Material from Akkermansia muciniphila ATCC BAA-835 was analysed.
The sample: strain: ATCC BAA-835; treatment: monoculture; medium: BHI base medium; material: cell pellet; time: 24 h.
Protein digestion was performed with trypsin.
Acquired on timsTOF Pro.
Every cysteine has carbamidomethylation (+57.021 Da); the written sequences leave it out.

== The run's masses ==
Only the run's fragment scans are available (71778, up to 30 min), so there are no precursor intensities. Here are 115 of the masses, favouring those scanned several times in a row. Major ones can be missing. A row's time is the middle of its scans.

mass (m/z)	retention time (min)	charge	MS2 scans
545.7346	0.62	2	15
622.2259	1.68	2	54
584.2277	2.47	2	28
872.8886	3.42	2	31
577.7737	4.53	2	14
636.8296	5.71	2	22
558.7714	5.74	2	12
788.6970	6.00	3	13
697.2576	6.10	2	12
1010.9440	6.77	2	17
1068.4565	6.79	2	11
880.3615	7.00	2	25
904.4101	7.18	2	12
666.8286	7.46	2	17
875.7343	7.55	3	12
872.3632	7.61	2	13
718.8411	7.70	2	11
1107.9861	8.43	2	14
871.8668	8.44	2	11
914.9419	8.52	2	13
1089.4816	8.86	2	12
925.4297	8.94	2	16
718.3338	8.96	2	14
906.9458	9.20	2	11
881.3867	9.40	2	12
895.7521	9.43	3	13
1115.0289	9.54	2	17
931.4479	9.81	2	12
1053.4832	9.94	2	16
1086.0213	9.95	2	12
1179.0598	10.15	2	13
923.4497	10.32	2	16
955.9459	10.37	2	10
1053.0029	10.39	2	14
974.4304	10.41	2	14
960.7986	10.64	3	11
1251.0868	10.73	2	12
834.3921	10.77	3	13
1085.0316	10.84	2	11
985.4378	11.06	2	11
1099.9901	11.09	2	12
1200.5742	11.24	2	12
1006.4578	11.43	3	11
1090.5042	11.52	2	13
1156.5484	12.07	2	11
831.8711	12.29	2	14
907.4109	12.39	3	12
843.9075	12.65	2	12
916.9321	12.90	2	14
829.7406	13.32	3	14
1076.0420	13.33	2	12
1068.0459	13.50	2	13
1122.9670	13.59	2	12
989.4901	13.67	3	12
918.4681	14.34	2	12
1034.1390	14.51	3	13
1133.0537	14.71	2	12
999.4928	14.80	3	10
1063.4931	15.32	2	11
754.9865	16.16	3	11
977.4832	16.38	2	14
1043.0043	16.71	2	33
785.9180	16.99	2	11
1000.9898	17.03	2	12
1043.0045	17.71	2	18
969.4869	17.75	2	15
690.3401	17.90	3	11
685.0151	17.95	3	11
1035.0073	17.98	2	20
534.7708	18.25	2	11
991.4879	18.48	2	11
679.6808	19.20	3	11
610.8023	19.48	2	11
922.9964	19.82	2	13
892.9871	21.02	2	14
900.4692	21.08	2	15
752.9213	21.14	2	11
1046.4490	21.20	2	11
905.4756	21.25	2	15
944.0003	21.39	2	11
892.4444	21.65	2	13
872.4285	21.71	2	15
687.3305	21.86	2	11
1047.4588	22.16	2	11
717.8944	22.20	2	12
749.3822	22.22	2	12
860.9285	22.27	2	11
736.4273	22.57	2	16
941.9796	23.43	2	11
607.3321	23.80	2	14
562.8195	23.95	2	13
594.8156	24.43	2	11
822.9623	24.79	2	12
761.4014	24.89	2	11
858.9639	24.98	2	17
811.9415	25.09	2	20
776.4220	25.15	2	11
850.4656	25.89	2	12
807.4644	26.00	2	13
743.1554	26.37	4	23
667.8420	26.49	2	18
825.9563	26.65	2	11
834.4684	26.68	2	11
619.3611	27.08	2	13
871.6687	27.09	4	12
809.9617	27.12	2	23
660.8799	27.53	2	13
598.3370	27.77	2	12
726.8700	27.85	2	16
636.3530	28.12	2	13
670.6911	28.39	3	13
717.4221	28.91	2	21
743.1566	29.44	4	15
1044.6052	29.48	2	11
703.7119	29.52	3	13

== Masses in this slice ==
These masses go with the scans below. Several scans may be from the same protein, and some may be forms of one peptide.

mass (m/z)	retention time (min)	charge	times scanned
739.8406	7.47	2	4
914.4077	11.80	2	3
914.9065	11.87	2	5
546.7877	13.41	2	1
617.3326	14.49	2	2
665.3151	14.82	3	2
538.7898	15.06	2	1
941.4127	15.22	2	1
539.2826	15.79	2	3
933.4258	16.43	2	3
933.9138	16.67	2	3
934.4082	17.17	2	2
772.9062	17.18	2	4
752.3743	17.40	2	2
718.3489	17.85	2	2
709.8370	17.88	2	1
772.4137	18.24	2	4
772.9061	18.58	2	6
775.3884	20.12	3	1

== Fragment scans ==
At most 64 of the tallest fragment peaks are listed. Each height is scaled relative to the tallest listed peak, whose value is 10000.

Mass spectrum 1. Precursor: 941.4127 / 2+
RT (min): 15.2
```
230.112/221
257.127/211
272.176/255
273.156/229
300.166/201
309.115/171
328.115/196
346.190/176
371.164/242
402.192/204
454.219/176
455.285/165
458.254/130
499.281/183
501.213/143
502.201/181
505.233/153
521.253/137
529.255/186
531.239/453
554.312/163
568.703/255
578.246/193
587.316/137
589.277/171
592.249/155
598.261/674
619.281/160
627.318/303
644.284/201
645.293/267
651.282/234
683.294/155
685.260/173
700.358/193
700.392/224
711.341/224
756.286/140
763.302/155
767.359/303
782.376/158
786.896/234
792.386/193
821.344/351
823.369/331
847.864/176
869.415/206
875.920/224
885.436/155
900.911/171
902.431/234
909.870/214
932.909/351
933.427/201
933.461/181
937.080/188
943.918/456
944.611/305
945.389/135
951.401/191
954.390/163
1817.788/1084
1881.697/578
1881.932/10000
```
Best hit: VADVSGDNGFVW[+15.9949]NGGTDR, low
Peak annotations: y(7) at 821.344, precursor-NH3 2+ at 932.909, b(7) at 644.284, b(6) at 529.255, b(5)-H2O at 454.219, y(16)-NH3 2+ at 847.864, y(6) at 619.281, y(5) at 505.233, b(10)-NH3 at 945.389

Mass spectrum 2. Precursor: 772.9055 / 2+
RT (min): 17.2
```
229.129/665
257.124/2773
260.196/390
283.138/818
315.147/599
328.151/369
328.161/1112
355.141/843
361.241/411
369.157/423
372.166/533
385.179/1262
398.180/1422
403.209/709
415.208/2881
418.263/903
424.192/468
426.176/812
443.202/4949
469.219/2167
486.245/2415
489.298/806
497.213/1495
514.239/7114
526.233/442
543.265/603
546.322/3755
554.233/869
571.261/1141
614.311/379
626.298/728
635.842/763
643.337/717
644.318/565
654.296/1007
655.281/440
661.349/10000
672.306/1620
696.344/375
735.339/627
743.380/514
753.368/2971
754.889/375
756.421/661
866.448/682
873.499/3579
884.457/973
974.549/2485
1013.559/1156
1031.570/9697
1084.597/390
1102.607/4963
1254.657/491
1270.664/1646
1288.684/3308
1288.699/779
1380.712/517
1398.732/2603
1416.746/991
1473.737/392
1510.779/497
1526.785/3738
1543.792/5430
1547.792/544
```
Best hit: AGQWAGTVLN[+0.9840]GAGTLK, high
Peak annotations: y(7) at 661.349, y(11) at 1031.570, b(5) at 514.239, y(12) at 1102.607, b(4) at 443.202, y(6) at 546.322, y(9) at 873.499, y(13) at 1288.684, b(8)-H2O at 753.368, a(4) at 415.208, b(3) at 257.124, y(14)-H2O at 1398.732, y(10) at 974.549, a(5) at 486.245, y(13)-H2O at 1270.664, b(7) at 672.306, b(5)-NH3 at 497.213, y(11)-H2O at 1013.559, b(6) at 571.261, b(7)-H2O at 654.296, y(14) at 1416.746, b(9) at 884.457, y(4) at 418.263, b(6)-NH3 at 554.233, b(4)-NH3 at 426.176, y(5) at 489.298, y(13)-H2O 2+ at 635.842, y(7)-H2O at 643.337, b(9)-H2O at 866.448, a(3) at 229.129, y(8)-H2O at 756.421, a(6) at 543.265, internal QW at 315.147, y(7)-NH3 at 644.318, internal GQW at 372.166, b(7)-NH3 at 655.281, y(3) at 361.241, y(2) at 260.196, y(12)-H2O at 1084.597

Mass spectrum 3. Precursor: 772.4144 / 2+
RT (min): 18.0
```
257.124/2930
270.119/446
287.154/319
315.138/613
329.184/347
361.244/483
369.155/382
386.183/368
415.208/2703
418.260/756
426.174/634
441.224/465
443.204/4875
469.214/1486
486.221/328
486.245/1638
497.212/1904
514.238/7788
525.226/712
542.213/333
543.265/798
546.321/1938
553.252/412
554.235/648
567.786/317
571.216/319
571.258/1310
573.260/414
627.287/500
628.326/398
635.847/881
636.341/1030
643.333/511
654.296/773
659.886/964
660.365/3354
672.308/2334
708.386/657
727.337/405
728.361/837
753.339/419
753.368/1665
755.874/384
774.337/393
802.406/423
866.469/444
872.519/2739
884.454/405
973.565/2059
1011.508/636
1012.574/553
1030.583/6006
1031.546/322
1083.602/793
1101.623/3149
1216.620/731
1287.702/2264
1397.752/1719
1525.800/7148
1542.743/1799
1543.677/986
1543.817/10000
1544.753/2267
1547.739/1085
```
Compared with scan 2, the neutral mass is about 0.98 Da lighter. Recurring here: scan 2's b(4), b(5), b(6), b(7), b(9), y(3), y(4) and y(6). Shifted by that mass: that scan's y(7) to 660.365, y(9) to 872.519, y(10) to 973.565, y(11) to 1030.583, y(12) to 1101.623.
Best hit: AGQWAGTVLNGAGTLK, high
Peak annotations: precursor at 1543.817, b(5) at 514.238, y(11) at 1030.583, b(4) at 443.204, y(7) at 660.365, y(12) at 1101.623, b(3) at 257.124, y(9) at 872.519, a(4) at 415.208, b(7) at 672.308, y(13) at 1287.702, y(10) at 973.565, y(6) at 546.321, b(5)-NH3 at 497.212, y(14)-H2O at 1397.752, b(8)-H2O at 753.368, a(5) at 486.245, b(6) at 571.258, y(13)-NH3 2+ at 635.847, a(6) at 543.265, y(12)-H2O at 1083.602, b(7)-H2O at 654.296, y(4) at 418.260, y(14) 2+ at 708.386, b(6)-NH3 at 554.235, b(4)-NH3 at 426.174, y(11)-H2O at 1012.574, y(7)-NH3 at 643.333, y(3) at 361.244, b(6)-H2O at 553.252, b(9) at 884.454, internal QWA at 386.183

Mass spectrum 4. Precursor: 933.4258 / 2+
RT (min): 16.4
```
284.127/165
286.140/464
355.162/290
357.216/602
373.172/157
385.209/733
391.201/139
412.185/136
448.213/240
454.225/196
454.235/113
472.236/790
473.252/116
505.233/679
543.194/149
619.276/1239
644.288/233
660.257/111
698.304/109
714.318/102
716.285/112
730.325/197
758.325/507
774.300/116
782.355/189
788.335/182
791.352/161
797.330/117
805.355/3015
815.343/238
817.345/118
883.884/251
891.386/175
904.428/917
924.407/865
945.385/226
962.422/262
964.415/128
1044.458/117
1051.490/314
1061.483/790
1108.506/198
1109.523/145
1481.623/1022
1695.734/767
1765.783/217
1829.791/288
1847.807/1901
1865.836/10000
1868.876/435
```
Best hit: VADVSGDNGFVWNGGTDR, high
Peak annotations: precursor at 1865.836, y(7) at 805.355, y(6) at 619.276, y(14) at 1481.623, y(8) at 904.428, precursor-H2O 2+ at 924.407, b(5) at 472.236, b(11) at 1061.483, y(16) at 1695.734, b(4) at 385.209, y(5) at 505.233, b(8) at 758.325, b(3) at 286.140, y(9) at 1051.490, b(10) at 962.422, y(17) 2+ at 883.884, y(4) at 448.213, b(9) at 815.343, b(7) at 644.288, b(10)-NH3 at 945.385, y(10) at 1108.506, b(5)-H2O at 454.225, y(15)-NH3 2+ at 782.355, y(7)-NH3 at 788.335, internal ADVS at 373.172, y(3) at 391.201, b(9)-H2O at 797.330, b(11)-NH3 at 1044.458

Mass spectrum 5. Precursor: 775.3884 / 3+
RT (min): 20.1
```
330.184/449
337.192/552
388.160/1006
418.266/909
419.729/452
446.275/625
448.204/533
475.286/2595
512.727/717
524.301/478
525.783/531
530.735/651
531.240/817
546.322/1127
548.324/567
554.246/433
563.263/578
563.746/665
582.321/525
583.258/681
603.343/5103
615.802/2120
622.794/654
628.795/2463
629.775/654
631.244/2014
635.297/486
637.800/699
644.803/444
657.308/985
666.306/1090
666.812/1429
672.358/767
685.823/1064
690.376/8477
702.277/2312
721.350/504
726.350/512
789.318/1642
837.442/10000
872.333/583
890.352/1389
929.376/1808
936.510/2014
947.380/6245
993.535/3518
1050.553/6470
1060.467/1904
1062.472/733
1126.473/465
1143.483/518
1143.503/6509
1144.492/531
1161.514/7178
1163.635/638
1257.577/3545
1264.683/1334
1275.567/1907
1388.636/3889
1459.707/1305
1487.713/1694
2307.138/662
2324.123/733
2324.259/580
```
Best hit: SYHDQASTGITLGGVFSGAGGLTK, high
Peak annotations: y(9) at 837.442, y(8) at 690.376, b(11) at 1161.514, b(11)-H2O at 1143.503, y(12) at 1050.553, b(9) at 947.380, y(7) at 603.343, b(14) at 1388.636, b(12)-NH3 at 1257.577, y(11) at 993.535, y(5) at 475.286, b(12)-H2O 2+ at 628.795, b(6) at 702.277, b(5) at 631.244, y(10) at 936.510, b(10) at 1060.467, b(9)-H2O at 929.376, b(15) at 1487.713, b(7) at 789.318, b(13) 2+ 13C at 666.812, b(8) at 890.352, y(14) at 1264.683, a(15) at 1459.707, y(6) at 546.322, b(13) 2+ at 666.306, b(14)-H2O 2+ at 685.823, b(3) at 388.160, b(13)-H2O 2+ at 657.308, y(4) at 418.266, b(10) 2+ 13C at 531.240, y(8)-H2O at 672.358, b(12) 2+ at 637.800, b(10) 2+ at 530.735, y(13) at 1163.635, y(12) 2+ at 525.783, b(11)-NH3 at 1144.492, y(13) 2+ at 582.321

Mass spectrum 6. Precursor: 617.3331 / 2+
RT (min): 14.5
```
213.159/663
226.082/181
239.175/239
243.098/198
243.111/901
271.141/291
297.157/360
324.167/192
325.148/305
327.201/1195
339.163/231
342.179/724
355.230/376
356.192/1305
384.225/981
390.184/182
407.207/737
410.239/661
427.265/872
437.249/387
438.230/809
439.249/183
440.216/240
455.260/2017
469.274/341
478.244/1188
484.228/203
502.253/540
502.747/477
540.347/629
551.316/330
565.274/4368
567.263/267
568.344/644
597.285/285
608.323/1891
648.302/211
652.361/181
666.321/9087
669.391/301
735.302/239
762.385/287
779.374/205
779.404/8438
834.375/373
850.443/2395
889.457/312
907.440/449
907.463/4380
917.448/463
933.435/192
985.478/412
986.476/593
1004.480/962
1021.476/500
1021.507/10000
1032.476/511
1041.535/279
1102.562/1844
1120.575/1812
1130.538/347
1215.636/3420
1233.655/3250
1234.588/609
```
Best hit: IVNGALTSAMTR, high
Peak annotations: y(10) at 1021.507, y(6) at 666.321, y(7) at 779.404, y(9) at 907.463, y(5) at 565.274, precursor at 1233.655, y(8) at 850.443, b(5) at 455.260, precursor-H2O 2+ at 608.323, y(11)-H2O at 1102.562, y(11) at 1120.575, internal NGAL at 356.192, b(3) at 327.201, y(4) at 478.244, b(4) at 384.225, y(10)-NH3 at 1004.480, internal NGA at 243.111, a(5) at 427.265, b(5)-NH3 at 438.230, y(3) at 407.207, internal VNGA at 342.179, b(2) at 213.159, b(6) at 568.344, a(6) at 540.347, y(10)-H2O 2+ at 502.253, y(10)-NH3 2+ at 502.747, b(5)-H2O at 437.249, b(6)-NH3 at 551.316, y(9)-H2O at 889.457, y(6)-NH3 2+ at 325.148, b(7) at 669.391, internal VNG at 271.141, y(7)-NH3 at 762.385, b(11)-H2O at 1041.535, y(3)-NH3 at 390.184, b(7)-NH3 at 652.361

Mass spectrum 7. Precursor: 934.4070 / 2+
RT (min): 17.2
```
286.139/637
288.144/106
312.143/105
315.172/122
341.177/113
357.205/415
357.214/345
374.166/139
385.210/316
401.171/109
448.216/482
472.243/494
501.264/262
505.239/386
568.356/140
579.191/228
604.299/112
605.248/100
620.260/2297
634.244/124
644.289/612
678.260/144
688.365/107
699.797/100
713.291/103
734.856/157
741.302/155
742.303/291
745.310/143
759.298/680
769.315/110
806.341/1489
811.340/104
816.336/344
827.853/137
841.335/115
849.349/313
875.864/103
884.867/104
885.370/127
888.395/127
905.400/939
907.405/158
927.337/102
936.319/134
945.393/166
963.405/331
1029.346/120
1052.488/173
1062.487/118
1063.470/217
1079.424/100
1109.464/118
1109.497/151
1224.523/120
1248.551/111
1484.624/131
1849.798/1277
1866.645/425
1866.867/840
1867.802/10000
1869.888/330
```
Best hit: VADVSGDN[+0.9840]GFVWDGGTDR, high
Peak annotations: precursor at 1867.802, y(6) at 620.260, y(7) at 806.341, y(8) at 905.400, b(3) at 286.139, b(7) at 644.289, b(5) at 472.243, y(4) at 448.216, y(5) at 505.239, a(4) at 357.214, b(9) at 816.336, b(10) at 963.405, b(4) at 385.210, y(16) 2+ at 849.349, y(14) 2+ at 742.303, y(9) at 1052.488, b(10)-H2O at 945.393, b(8)-H2O at 741.302, y(10) at 1109.497, y(3)-NH3 at 374.166, y(17) 2+ 13C at 885.370, y(8)-NH3 at 888.395, y(11) at 1224.523, b(11) at 1062.487, b(12) at 1248.551, y(17) 2+ at 884.867, y(17)-H2O 2+ at 875.864

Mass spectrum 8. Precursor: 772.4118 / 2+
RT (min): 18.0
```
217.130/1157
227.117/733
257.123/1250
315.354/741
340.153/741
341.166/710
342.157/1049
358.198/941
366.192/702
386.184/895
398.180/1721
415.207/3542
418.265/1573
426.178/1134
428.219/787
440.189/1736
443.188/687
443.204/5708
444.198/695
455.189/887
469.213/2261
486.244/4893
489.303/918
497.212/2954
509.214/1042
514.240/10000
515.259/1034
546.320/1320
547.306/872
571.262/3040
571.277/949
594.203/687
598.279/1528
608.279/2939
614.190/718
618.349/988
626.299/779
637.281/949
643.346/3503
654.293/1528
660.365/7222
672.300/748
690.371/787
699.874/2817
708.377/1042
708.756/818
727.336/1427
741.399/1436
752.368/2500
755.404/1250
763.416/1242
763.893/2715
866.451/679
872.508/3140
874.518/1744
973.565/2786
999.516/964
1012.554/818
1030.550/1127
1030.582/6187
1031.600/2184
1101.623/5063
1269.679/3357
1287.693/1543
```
Same precursor as scan 3 and at about the same time. The peaks in common include scan 3's y(6), y(7), y(9), y(10), y(11), y(12), y(13) and y(14) 2+.
Best hit: AGQWAGTVLNGAGTLK, high
Peak annotations: b(5) at 514.240, y(7) at 660.365, y(11) at 1030.582, b(4) at 443.204, y(12) at 1101.623, a(5) at 486.244, a(4) at 415.207, y(7)-NH3 at 643.346, y(13)-H2O at 1269.679, y(9) at 872.508, b(6) at 571.262, b(5)-NH3 at 497.212, y(14)-NH3 2+ at 699.874, y(10) at 973.565, precursor-NH3 2+ at 763.893, y(4) at 418.265, y(13) at 1287.693, b(7)-H2O at 654.293, y(6) at 546.320, b(3) at 257.123, precursor-H2O 2+ at 763.416, b(4)-NH3 at 426.178, y(14) 2+ at 708.377, y(5) at 489.303, internal QWA at 386.184, b(7) at 672.300, b(9)-H2O at 866.451

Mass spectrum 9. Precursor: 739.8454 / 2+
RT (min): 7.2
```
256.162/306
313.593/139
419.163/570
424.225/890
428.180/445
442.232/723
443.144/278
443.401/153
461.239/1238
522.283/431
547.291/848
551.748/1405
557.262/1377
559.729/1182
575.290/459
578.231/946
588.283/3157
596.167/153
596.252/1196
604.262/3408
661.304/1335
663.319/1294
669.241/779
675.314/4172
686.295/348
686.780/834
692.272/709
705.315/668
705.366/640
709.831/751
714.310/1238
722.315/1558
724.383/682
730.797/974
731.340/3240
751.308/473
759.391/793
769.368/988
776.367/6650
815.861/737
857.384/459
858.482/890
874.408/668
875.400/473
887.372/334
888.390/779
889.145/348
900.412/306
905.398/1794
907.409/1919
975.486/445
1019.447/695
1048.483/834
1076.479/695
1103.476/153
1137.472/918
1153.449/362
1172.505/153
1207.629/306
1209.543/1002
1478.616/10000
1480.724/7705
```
Best hit: GTLSTNETSANNNR, high
Peak annotations: y(7) at 776.367, y(6) at 675.314, y(11) 2+ at 604.262, y(5) at 588.283, y(8) at 905.398, y(10)-H2O 2+ at 551.748, b(6)-NH3 at 557.262, a(11) at 1048.483, b(5)-H2O at 442.232, y(9) at 1019.447, b(11) at 1076.479, b(7)-NH3 at 686.295, y(10)-NH3 at 1103.476, b(12)-H2O at 1172.505

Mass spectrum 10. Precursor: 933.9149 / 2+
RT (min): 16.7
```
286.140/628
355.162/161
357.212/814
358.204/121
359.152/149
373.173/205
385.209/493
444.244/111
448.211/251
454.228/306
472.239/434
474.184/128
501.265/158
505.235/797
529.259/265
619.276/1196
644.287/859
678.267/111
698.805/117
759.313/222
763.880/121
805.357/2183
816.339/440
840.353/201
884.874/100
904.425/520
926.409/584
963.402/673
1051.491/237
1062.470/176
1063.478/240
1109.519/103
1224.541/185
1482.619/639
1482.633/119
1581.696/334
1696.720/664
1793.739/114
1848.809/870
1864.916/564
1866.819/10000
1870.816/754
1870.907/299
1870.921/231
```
Best hit: VADVSGDNGFVWNGGTDR picked at isotope +1, medium or VADVSGDNGFVWDGGTDR, very low
More than one peptide fits the precursor and some of the fragments.
Peak annotations for the first candidate: y(7) at 805.357, y(6) at 619.276, b(7) at 644.287, a(4) at 357.212, y(5) at 505.235, b(3) at 286.140, y(8) at 904.425, b(4) at 385.209, b(5) at 472.239, b(5)-H2O at 454.228, b(6) at 529.259, y(4) at 448.211, y(9) at 1051.491, internal ADVS at 373.173, a(6) at 501.265, internal DVSG at 359.152, a(5) at 444.244

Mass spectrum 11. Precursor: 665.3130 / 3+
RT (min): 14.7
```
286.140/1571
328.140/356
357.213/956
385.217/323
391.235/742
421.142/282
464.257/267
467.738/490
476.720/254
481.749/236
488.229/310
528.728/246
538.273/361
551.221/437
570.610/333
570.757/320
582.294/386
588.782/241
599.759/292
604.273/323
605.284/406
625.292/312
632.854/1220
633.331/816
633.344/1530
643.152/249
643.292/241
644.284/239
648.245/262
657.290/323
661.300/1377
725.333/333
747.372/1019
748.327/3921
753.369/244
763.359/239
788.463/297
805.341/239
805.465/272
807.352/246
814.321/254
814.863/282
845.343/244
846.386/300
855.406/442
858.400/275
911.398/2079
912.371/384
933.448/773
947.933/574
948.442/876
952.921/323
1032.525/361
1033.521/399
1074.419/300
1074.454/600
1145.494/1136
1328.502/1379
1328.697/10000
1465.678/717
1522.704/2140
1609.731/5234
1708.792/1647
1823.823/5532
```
Compared with scan 4, the neutral mass is about 128.08 Da heavier. Recurring here: that scan's b(3) and b(7). Shifted by that mass: scan 4's y(6) to 747.372 (y(7) here), y(7) to 933.448 (y(8) here), y(8) to 1032.525 (y(9) here), y(14) to 1609.731 (y(15) here), y(16) to 1823.823 (y(17) here).
Best hit: VADVSGDNGFVWNGGTDRK, high
Peak annotations: y(17) at 1823.823, y(15) at 1609.731, y(14) at 1522.704, y(16) at 1708.792, b(3) at 286.140, y(7) at 747.372, y(18) 2+ 13C at 948.442, y(6) at 633.331, y(8) at 933.448, y(13) at 1465.678, y(18) 2+ at 947.933, y(9) 13C at 1033.521, y(9) at 1032.525, y(16)-NH3 2+ at 846.386, b(7) at 644.284

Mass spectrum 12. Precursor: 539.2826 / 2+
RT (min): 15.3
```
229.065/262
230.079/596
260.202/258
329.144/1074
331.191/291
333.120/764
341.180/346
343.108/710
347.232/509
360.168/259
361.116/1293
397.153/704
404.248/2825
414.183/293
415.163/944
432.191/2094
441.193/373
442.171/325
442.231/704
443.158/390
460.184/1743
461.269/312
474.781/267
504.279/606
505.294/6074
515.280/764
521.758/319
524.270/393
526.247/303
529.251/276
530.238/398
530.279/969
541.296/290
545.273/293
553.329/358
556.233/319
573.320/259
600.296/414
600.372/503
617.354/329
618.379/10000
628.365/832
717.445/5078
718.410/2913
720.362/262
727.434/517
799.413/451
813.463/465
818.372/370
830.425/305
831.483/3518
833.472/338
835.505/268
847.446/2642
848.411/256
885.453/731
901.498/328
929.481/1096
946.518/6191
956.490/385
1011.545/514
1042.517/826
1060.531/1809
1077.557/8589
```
Best hit: MN[+0.9840]NVLTGSLK, high
Peak annotations: y(6) at 618.379, precursor at 1077.557, y(9) at 946.518, y(5) at 505.294, y(7) at 717.445, y(8) at 831.483, y(4) at 404.248, a(4) at 432.191, b(4) at 460.184, b(3) at 361.116, y(9)-NH3 at 929.481, internal N[+0.9840]NV at 329.144, precursor-H2O 2+ at 530.279, a(3) at 333.120, b(3)-H2O at 343.108, internal N[+0.9840]NVL at 442.231, y(3) at 347.232, y(6)-H2O at 600.372, b(4)-NH3 at 443.158, b(8) at 818.372, b(4)-H2O at 442.171, b(5)-NH3 at 556.233, b(2)-H2O at 229.065

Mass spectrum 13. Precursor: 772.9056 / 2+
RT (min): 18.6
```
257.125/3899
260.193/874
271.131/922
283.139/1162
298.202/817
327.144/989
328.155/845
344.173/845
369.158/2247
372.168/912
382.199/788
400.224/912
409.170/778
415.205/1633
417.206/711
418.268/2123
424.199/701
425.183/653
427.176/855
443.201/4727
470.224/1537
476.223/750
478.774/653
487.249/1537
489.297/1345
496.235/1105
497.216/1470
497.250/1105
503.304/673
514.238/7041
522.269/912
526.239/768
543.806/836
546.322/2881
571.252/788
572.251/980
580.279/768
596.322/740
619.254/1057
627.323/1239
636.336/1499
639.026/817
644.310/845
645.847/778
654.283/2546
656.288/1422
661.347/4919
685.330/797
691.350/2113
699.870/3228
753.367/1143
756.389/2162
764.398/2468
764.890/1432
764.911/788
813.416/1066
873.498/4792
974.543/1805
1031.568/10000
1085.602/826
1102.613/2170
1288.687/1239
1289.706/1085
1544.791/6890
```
The same precursor as scan 2. The peaks in common include scan 2's y(5), y(6), y(7), y(9), y(10), y(11), y(12) and y(13).
Best hit: AGQWAGTVLN[+0.9840]GAGTLK, high
Peak annotations: y(11) at 1031.568, b(5) at 514.238, precursor at 1544.791, y(7) at 661.347, y(9) at 873.498, b(4) at 443.201, b(3) at 257.125, y(14)-H2O 2+ at 699.870, y(6) at 546.322, b(7)-H2O at 654.283, precursor-NH3 2+ at 764.398, y(12) at 1102.613, y(4) at 418.268, y(10) at 974.543, a(4) at 415.205, y(13)-NH3 2+ at 636.336, b(5)-NH3 at 497.216, y(5) at 489.297, y(13) at 1288.687, b(8)-H2O at 753.367, b(5)-H2O at 496.235, y(2) at 260.193, y(7)-NH3 at 644.310, b(6) at 571.252, b(4)-H2O at 425.183, y(10)-H2O 2+ at 478.774

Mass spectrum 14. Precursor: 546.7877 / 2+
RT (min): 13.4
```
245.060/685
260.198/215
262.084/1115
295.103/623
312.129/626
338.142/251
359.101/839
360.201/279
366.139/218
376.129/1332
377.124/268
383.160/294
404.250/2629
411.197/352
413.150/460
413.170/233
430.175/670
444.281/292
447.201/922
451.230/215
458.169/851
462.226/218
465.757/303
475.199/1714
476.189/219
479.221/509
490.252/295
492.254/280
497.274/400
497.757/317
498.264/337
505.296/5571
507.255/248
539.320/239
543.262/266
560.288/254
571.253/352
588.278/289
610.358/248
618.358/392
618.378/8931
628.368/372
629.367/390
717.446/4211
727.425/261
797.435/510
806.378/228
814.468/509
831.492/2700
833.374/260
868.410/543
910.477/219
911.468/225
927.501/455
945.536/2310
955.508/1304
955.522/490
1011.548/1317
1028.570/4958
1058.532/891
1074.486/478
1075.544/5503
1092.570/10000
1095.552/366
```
Compared with scan 12, the neutral mass is about 15.01 Da heavier. Recurring here: that scan's y(4), y(5), y(6), y(7) and y(8). Shifted by that mass: scan 12's b(3) to 376.129, b(4) to 475.199, b(8) to 833.374.
Best hit: M[+15.9949]NNVLTGSLK, high
Peak annotations: precursor at 1092.570, y(6) at 618.378, y(5) at 505.296, y(7) at 717.446, y(8) at 831.492, y(4) at 404.250, y(9) at 945.536, b(4) at 475.199, b(3) at 376.129, b(2) at 262.084, a(4) at 447.201, b(4)-NH3 at 458.169, b(3)-NH3 at 359.101, b(2)-NH3 at 245.060, b(3)-CH4SO at 312.129, y(8)-NH3 at 814.468, b(4)-CH4SO at 411.197, b(5)-NH3 at 571.253, b(5) at 588.278, b(8) at 833.374, a(5) at 560.288, y(2) at 260.198

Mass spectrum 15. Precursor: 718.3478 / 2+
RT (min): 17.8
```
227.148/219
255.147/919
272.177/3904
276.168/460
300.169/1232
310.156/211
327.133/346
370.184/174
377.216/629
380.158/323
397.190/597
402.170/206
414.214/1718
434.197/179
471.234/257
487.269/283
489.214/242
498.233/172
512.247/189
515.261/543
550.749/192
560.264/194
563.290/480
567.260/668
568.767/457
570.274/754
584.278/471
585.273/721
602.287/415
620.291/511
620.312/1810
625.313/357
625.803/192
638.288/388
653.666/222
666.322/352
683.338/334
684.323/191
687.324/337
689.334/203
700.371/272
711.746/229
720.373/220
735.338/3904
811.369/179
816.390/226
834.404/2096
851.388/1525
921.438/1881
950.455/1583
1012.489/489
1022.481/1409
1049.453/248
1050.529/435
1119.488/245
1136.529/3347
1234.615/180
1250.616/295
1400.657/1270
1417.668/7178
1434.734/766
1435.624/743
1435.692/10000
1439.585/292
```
Best hit: WINTSVDGWTTR, high
Peak annotations: precursor at 1435.692, a(2) at 272.177, y(6) at 735.338, y(10) at 1136.529, y(7) at 834.404, y(8) at 921.438, y(5) at 620.312, b(3) at 414.214, y(9) at 1022.481, b(2) at 300.169, b(5)-NH3 at 585.273, y(3) at 377.216, b(3)-NH3 at 397.190, b(4) at 515.261, y(4) at 563.290, b(5)-H2O at 584.278, y(2) at 276.168, y(10) 2+ at 568.767, b(5) at 602.287, y(11) 2+ at 625.313, b(6)-H2O at 683.338, y(10)-NH3 at 1119.488, b(7) at 816.390, y(10)-NH3 2+ at 560.264, b(6)-NH3 at 684.323, b(4)-NH3 at 498.233

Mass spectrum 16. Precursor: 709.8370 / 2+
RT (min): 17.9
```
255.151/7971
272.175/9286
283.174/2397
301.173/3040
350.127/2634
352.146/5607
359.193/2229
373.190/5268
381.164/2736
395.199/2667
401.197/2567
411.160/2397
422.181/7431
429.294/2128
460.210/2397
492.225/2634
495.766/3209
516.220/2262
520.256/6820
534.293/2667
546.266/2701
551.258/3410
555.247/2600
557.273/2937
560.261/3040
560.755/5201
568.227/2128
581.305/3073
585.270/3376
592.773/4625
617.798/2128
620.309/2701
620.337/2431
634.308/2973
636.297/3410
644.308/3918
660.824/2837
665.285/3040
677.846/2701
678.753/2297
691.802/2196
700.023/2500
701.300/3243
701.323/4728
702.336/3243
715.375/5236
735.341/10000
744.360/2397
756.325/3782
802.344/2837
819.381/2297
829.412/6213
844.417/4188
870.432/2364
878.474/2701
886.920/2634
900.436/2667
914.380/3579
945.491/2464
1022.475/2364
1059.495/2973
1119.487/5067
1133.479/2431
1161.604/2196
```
Best hit: WIN[-17.0265]TSVDGWTTR, low
Peak annotations: y(6) at 735.341, a(2) at 272.175, y(10) at 1119.487, precursor-NH3 2+ at 701.323, y(10)-H2O 2+ at 551.258, b(5) at 585.270, y(10) 2+ at 560.261, a(5) at 557.273, y(4)-NH3 at 546.266, y(5) at 620.309, y(9) at 1022.475, b(5)-NH3 at 568.227

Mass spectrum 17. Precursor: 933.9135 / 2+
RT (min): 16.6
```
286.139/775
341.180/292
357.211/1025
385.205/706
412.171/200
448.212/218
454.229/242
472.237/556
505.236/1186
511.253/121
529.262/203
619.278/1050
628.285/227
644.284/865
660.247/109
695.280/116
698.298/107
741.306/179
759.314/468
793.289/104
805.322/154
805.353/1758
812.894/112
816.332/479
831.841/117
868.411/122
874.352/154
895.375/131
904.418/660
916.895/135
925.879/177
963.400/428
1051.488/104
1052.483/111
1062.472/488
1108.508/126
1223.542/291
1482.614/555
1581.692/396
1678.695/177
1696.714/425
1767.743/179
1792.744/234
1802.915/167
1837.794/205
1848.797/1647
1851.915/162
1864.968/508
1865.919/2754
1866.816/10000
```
Against scan 7, this peptide measures about 0.99 Da lighter. Shared peaks include that scan's b(3), b(4), b(5), b(7), y(4), y(5) and y(9). Moved by the same mass: that scan's y(11) to 1223.542.
Best hit: VADVSGDNGFVWDGGTDR, high
Peak annotations: precursor at 1866.816, y(5) at 505.236, a(4) at 357.211, b(7) at 644.284, b(3) at 286.139, b(4) at 385.205, b(5) at 472.237, y(14) at 1482.614, y(16) at 1696.714, y(15) at 1581.692, y(11) at 1223.542, b(5)-H2O at 454.229, y(4) at 448.212, b(6) at 529.262, y(17) at 1767.743, b(8)-NH3 at 741.306, y(16)-H2O at 1678.695, b(6)-H2O at 511.253, y(9) at 1052.483, y(13) 2+ at 698.298

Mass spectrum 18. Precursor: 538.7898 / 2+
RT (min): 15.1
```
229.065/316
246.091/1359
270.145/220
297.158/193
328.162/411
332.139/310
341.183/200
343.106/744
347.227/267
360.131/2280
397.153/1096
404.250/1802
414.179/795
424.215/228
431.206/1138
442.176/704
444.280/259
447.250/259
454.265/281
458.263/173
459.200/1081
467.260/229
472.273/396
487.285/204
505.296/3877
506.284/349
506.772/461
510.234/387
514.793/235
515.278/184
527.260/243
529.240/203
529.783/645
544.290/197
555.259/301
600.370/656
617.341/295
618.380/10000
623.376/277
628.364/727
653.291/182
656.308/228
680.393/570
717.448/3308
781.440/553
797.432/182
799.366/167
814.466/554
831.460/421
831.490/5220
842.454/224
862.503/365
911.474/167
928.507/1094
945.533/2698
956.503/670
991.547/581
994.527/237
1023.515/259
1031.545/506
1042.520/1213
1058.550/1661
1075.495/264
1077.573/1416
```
Against scan 12, the neutral mass is about 0.99 Da lighter. Shared peaks include scan 12's y(3), y(4), y(5), y(6), y(7) and y(8). Moved by the same mass: scan 12's b(3) to 360.131, b(4) to 459.200, y(9) to 945.533.
Best hit: MNNVLTGSLK, high
Peak annotations: y(6) at 618.380, y(8) at 831.490, y(5) at 505.296, y(7) at 717.448, y(9) at 945.533, b(3) at 360.131, y(4) at 404.250, b(2) at 246.091, a(4) at 431.206, y(9)-NH3 at 928.507, b(4) at 459.200, b(3)-NH3 at 343.106, b(4)-NH3 at 442.176, y(6)-H2O at 600.370, precursor-H2O 2+ at 529.783, y(8)-NH3 at 814.466, internal NNV at 328.162, b(2)-NH3 at 229.065, a(3) at 332.139, b(5)-NH3 at 555.259, y(3) at 347.227, b(6)-NH3 at 656.308, y(5)-H2O at 487.285, b(8)-H2O at 799.366

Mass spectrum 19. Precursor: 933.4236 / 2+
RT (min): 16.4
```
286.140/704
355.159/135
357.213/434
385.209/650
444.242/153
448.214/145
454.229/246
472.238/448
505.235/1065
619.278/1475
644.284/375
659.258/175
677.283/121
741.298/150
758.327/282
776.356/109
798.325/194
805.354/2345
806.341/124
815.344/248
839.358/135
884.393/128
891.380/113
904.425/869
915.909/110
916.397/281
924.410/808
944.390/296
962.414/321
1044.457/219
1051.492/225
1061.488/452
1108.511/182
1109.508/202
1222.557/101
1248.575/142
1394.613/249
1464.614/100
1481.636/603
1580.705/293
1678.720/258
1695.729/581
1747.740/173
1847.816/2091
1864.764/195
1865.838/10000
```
The same precursor as scan 4 and at about the same time. Recurring here: that scan's y(5), y(6), y(7), y(8), y(9), y(10), y(14) and y(16).
Best hit: VADVSGDNGFVWNGGTDR, high
Peak annotations: precursor at 1865.838, y(7) at 805.354, y(6) at 619.278, y(5) at 505.235, y(8) at 904.425, precursor-H2O 2+ at 924.410, b(3) at 286.140, b(4) at 385.209, y(14) at 1481.636, y(16) at 1695.729, b(11) at 1061.488, b(5) at 472.238, a(4) at 357.213, b(7) at 644.284, b(10) at 962.414, y(15) at 1580.705, b(8) at 758.327, y(16)-NH3 at 1678.720, y(13) at 1394.613, b(9) at 815.344, b(5)-H2O at 454.229, y(9) at 1051.492, b(11)-NH3 at 1044.457, y(10) 13C at 1109.508, b(9)-NH3 at 798.325, y(10) at 1108.511, a(5) at 444.242, b(8)-NH3 at 741.298, y(4) at 448.214, y(16)-H2O 2+ at 839.358, y(11) at 1222.557, y(14)-NH3 at 1464.614

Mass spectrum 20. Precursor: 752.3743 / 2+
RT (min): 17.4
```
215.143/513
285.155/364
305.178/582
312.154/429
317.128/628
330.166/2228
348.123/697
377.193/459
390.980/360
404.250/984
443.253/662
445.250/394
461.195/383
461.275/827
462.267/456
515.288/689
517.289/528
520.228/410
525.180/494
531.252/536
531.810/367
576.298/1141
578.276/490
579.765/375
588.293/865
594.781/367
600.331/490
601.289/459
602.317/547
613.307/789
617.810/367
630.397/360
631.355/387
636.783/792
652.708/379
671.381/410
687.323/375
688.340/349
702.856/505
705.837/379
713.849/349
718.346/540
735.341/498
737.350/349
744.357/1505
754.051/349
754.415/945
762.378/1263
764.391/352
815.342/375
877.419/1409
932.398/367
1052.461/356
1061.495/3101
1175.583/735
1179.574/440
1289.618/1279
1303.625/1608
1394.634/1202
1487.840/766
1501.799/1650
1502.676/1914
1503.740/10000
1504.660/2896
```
Best hit: TLDLGQNWDGVSAK, high
Peak annotations: precursor at 1503.740, y(10) at 1061.495, b(3) at 330.166, y(7)-H2O at 744.357, y(12) at 1289.618, y(7) at 762.378, y(6) at 576.298, y(4) at 404.250, y(5) at 461.275, b(4) at 443.253, y(3) at 305.178, y(10) 2+ at 531.252, b(2) at 215.143, b(3)-H2O at 312.154

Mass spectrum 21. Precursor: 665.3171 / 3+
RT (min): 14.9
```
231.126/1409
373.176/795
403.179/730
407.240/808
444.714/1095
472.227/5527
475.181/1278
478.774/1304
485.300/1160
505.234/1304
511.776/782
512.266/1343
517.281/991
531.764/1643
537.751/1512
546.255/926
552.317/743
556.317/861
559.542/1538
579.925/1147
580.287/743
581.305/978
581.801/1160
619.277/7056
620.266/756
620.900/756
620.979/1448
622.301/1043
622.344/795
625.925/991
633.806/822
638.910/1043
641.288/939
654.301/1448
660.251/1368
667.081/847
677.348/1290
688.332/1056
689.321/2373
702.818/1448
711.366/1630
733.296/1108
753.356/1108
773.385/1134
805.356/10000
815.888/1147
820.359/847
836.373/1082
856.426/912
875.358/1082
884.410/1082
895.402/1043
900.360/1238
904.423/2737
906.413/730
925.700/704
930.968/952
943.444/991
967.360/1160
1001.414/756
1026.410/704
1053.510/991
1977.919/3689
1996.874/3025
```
Against scan 4, the neutral mass is about 128.09 Da heavier. The peaks in common include scan 4's y(5), y(6), y(7) and y(8). Moved by the same mass: scan 4's b(9) to 943.444 (b(10) here).
Best hit: KVADVSGDNGFVWNGGTDR, fairly high
Peak annotations: y(7) at 805.356, y(6) at 619.277, b(10) 2+ at 472.227, y(8) at 904.423, y(5) at 505.234, b(13) 2+ at 688.332, b(10) at 943.444, y(7) 2+ at 403.179

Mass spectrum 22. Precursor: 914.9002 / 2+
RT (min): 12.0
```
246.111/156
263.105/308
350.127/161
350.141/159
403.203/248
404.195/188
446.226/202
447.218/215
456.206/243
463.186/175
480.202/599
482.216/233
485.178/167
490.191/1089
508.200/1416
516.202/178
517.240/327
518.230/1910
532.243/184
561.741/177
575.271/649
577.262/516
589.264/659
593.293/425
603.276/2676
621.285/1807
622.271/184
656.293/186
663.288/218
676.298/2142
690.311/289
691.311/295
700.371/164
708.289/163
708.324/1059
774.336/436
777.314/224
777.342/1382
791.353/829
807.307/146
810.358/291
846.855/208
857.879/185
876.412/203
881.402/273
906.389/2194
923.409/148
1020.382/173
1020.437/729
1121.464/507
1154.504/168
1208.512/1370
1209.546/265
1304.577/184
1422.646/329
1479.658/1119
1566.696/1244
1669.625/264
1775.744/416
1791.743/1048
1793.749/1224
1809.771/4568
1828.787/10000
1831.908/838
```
Best hit: DFSGTLSTNETSAN[+0.9840]NNR, medium or DFSGTLSTNETSANNN[+0.9840]R, very low or DFSGTLSTNETSANN[+0.9840]NR, very low
The doubt is over which residue is modified.
Peak annotations for the first candidate: precursor at 1828.787, b(6)-H2O at 603.276, y(8) at 906.389, y(6) at 676.298, y(4) at 518.230, b(6) at 621.285, b(5) at 508.200, y(7) at 777.342, y(11) at 1208.512, y(15) at 1566.696, y(14) at 1479.658, b(5)-H2O at 490.191, b(7) at 708.324, b(8)-H2O at 791.353, y(9) at 1020.437, y(5) at 589.264, y(10) at 1121.464, a(6) at 593.293, y(13) at 1422.646, b(2) at 263.105, b(7)-H2O at 690.311, y(3) at 403.203, y(12)-NH3 at 1304.577, b(3) at 350.141, b(9) at 923.409

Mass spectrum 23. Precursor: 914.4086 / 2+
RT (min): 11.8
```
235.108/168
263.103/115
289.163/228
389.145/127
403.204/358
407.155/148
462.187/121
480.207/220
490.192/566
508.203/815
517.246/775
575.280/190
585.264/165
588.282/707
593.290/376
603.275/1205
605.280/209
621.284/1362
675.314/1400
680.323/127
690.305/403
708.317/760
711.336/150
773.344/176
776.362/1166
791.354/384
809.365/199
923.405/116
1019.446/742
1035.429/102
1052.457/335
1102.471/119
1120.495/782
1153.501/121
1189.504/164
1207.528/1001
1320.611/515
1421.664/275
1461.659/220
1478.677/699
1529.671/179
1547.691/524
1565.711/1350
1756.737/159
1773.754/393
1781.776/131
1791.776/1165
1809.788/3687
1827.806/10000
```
Against scan 9, this peptide measures about 349.13 Da heavier. The peaks in common include that scan's y(5), y(6), y(7) and y(9).
Best hit: DFSGTLSTNETSANNNR, high
Peak annotations: precursor at 1827.806, y(6) at 675.314, b(6) at 621.284, y(15) at 1565.711, b(6)-H2O at 603.275, y(7) at 776.362, y(11) at 1207.528, b(5) at 508.203, y(10) at 1120.495, y(4) at 517.246, b(7) at 708.317, y(9) at 1019.446, y(5) at 588.282, y(14) at 1478.677, b(5)-H2O at 490.192, y(15)-H2O at 1547.691, y(12) at 1320.611, b(7)-H2O at 690.305, b(8)-H2O at 791.354, a(6) at 593.290, y(3) at 403.204, b(10) at 1052.457, y(13) at 1421.664, y(2) at 289.163, y(14)-NH3 at 1461.659, a(5) at 480.207, b(8) at 809.365, a(2) at 235.108, y(13) 2+ at 711.336, b(4) at 407.155, b(4)-H2O at 389.145, a(7) at 680.323, b(11) at 1153.501, b(9) at 923.405, b(2) at 263.103, b(10)-NH3 at 1035.429

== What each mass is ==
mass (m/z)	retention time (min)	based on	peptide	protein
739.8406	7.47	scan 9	GTLSTNETSANNNR	Outer membrane autotransporter barrel domain protein (B2URM3)
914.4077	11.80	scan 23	DFSGTLSTNETSANNNR	Outer membrane autotransporter barrel domain protein (B2URM3)
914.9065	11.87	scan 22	DFSGTLSTNETSAN[+0.9840]NNR (site uncertain)	Outer membrane autotransporter barrel domain protein (B2URM3)
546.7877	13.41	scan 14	M[+15.9949]NNVLTGSLK	Outer membrane autotransporter barrel domain protein (B2URM3)
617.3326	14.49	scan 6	IVNGALTSAMTR	Outer membrane autotransporter barrel domain protein (B2URM3)
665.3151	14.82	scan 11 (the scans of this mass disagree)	VADVSGDNGFVWNGGTDRK	Outer membrane autotransporter barrel domain protein (B2URM3)
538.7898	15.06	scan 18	MNNVLTGSLK	Outer membrane autotransporter barrel domain protein (B2URM3)
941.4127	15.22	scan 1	VADVSGDNGFVW[+15.9949]NGGTDR (only a guess)	Outer membrane autotransporter barrel domain protein (B2URM3), if the peptide is right
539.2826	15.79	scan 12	MN[+0.9840]NVLTGSLK	Outer membrane autotransporter barrel domain protein (B2URM3)
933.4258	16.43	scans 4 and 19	VADVSGDNGFVWNGGTDR	Outer membrane autotransporter barrel domain protein (B2URM3)
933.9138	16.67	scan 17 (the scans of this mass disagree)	VADVSGDNGFVWDGGTDR	Outer membrane autotransporter barrel domain protein (B2URM3) (or a close relative)
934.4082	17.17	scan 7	VADVSGDN[+0.9840]GFVWDGGTDR	Outer membrane autotransporter barrel domain protein (B2URM3) (or a close relative)
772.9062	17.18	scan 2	AGQWAGTVLN[+0.9840]GAGTLK	Outer membrane autotransporter barrel domain protein (B2URM3)
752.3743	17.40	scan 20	TLDLGQNWDGVSAK	Outer membrane autotransporter barrel domain protein (B2URM3)
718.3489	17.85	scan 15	WINTSVDGWTTR	Outer membrane autotransporter barrel domain protein (B2URM3)
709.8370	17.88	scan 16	WIN[-17.0265]TSVDGWTTR (only a guess)	Outer membrane autotransporter barrel domain protein (B2URM3), if the peptide is right
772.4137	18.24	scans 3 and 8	AGQWAGTVLNGAGTLK	Outer membrane autotransporter barrel domain protein (B2URM3)
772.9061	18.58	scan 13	AGQWAGTVLN[+0.9840]GAGTLK	Outer membrane autotransporter barrel domain protein (B2URM3)
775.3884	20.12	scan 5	SYHDQASTGITLGGVFSGAGGLTK	Outer membrane autotransporter barrel domain protein (B2URM3)

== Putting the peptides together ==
- Scans 2, 3, 4, 5, 6, 7, 8, 9, 11, 12, 13, 14, 15, 17, 18, 19, 20, 21, 22 and 23: 12 peptides of Outer membrane autotransporter barrel domain protein (Amuc_1283, B2URM3). These scans cover residues 1253-1266, 1335-1358, 1502-1533, 1879-1905 and 2004-2031 of its 3015 residues. 1 of the peptides could also come from a close relative. Scans 1, 10 and 16 may belong here too.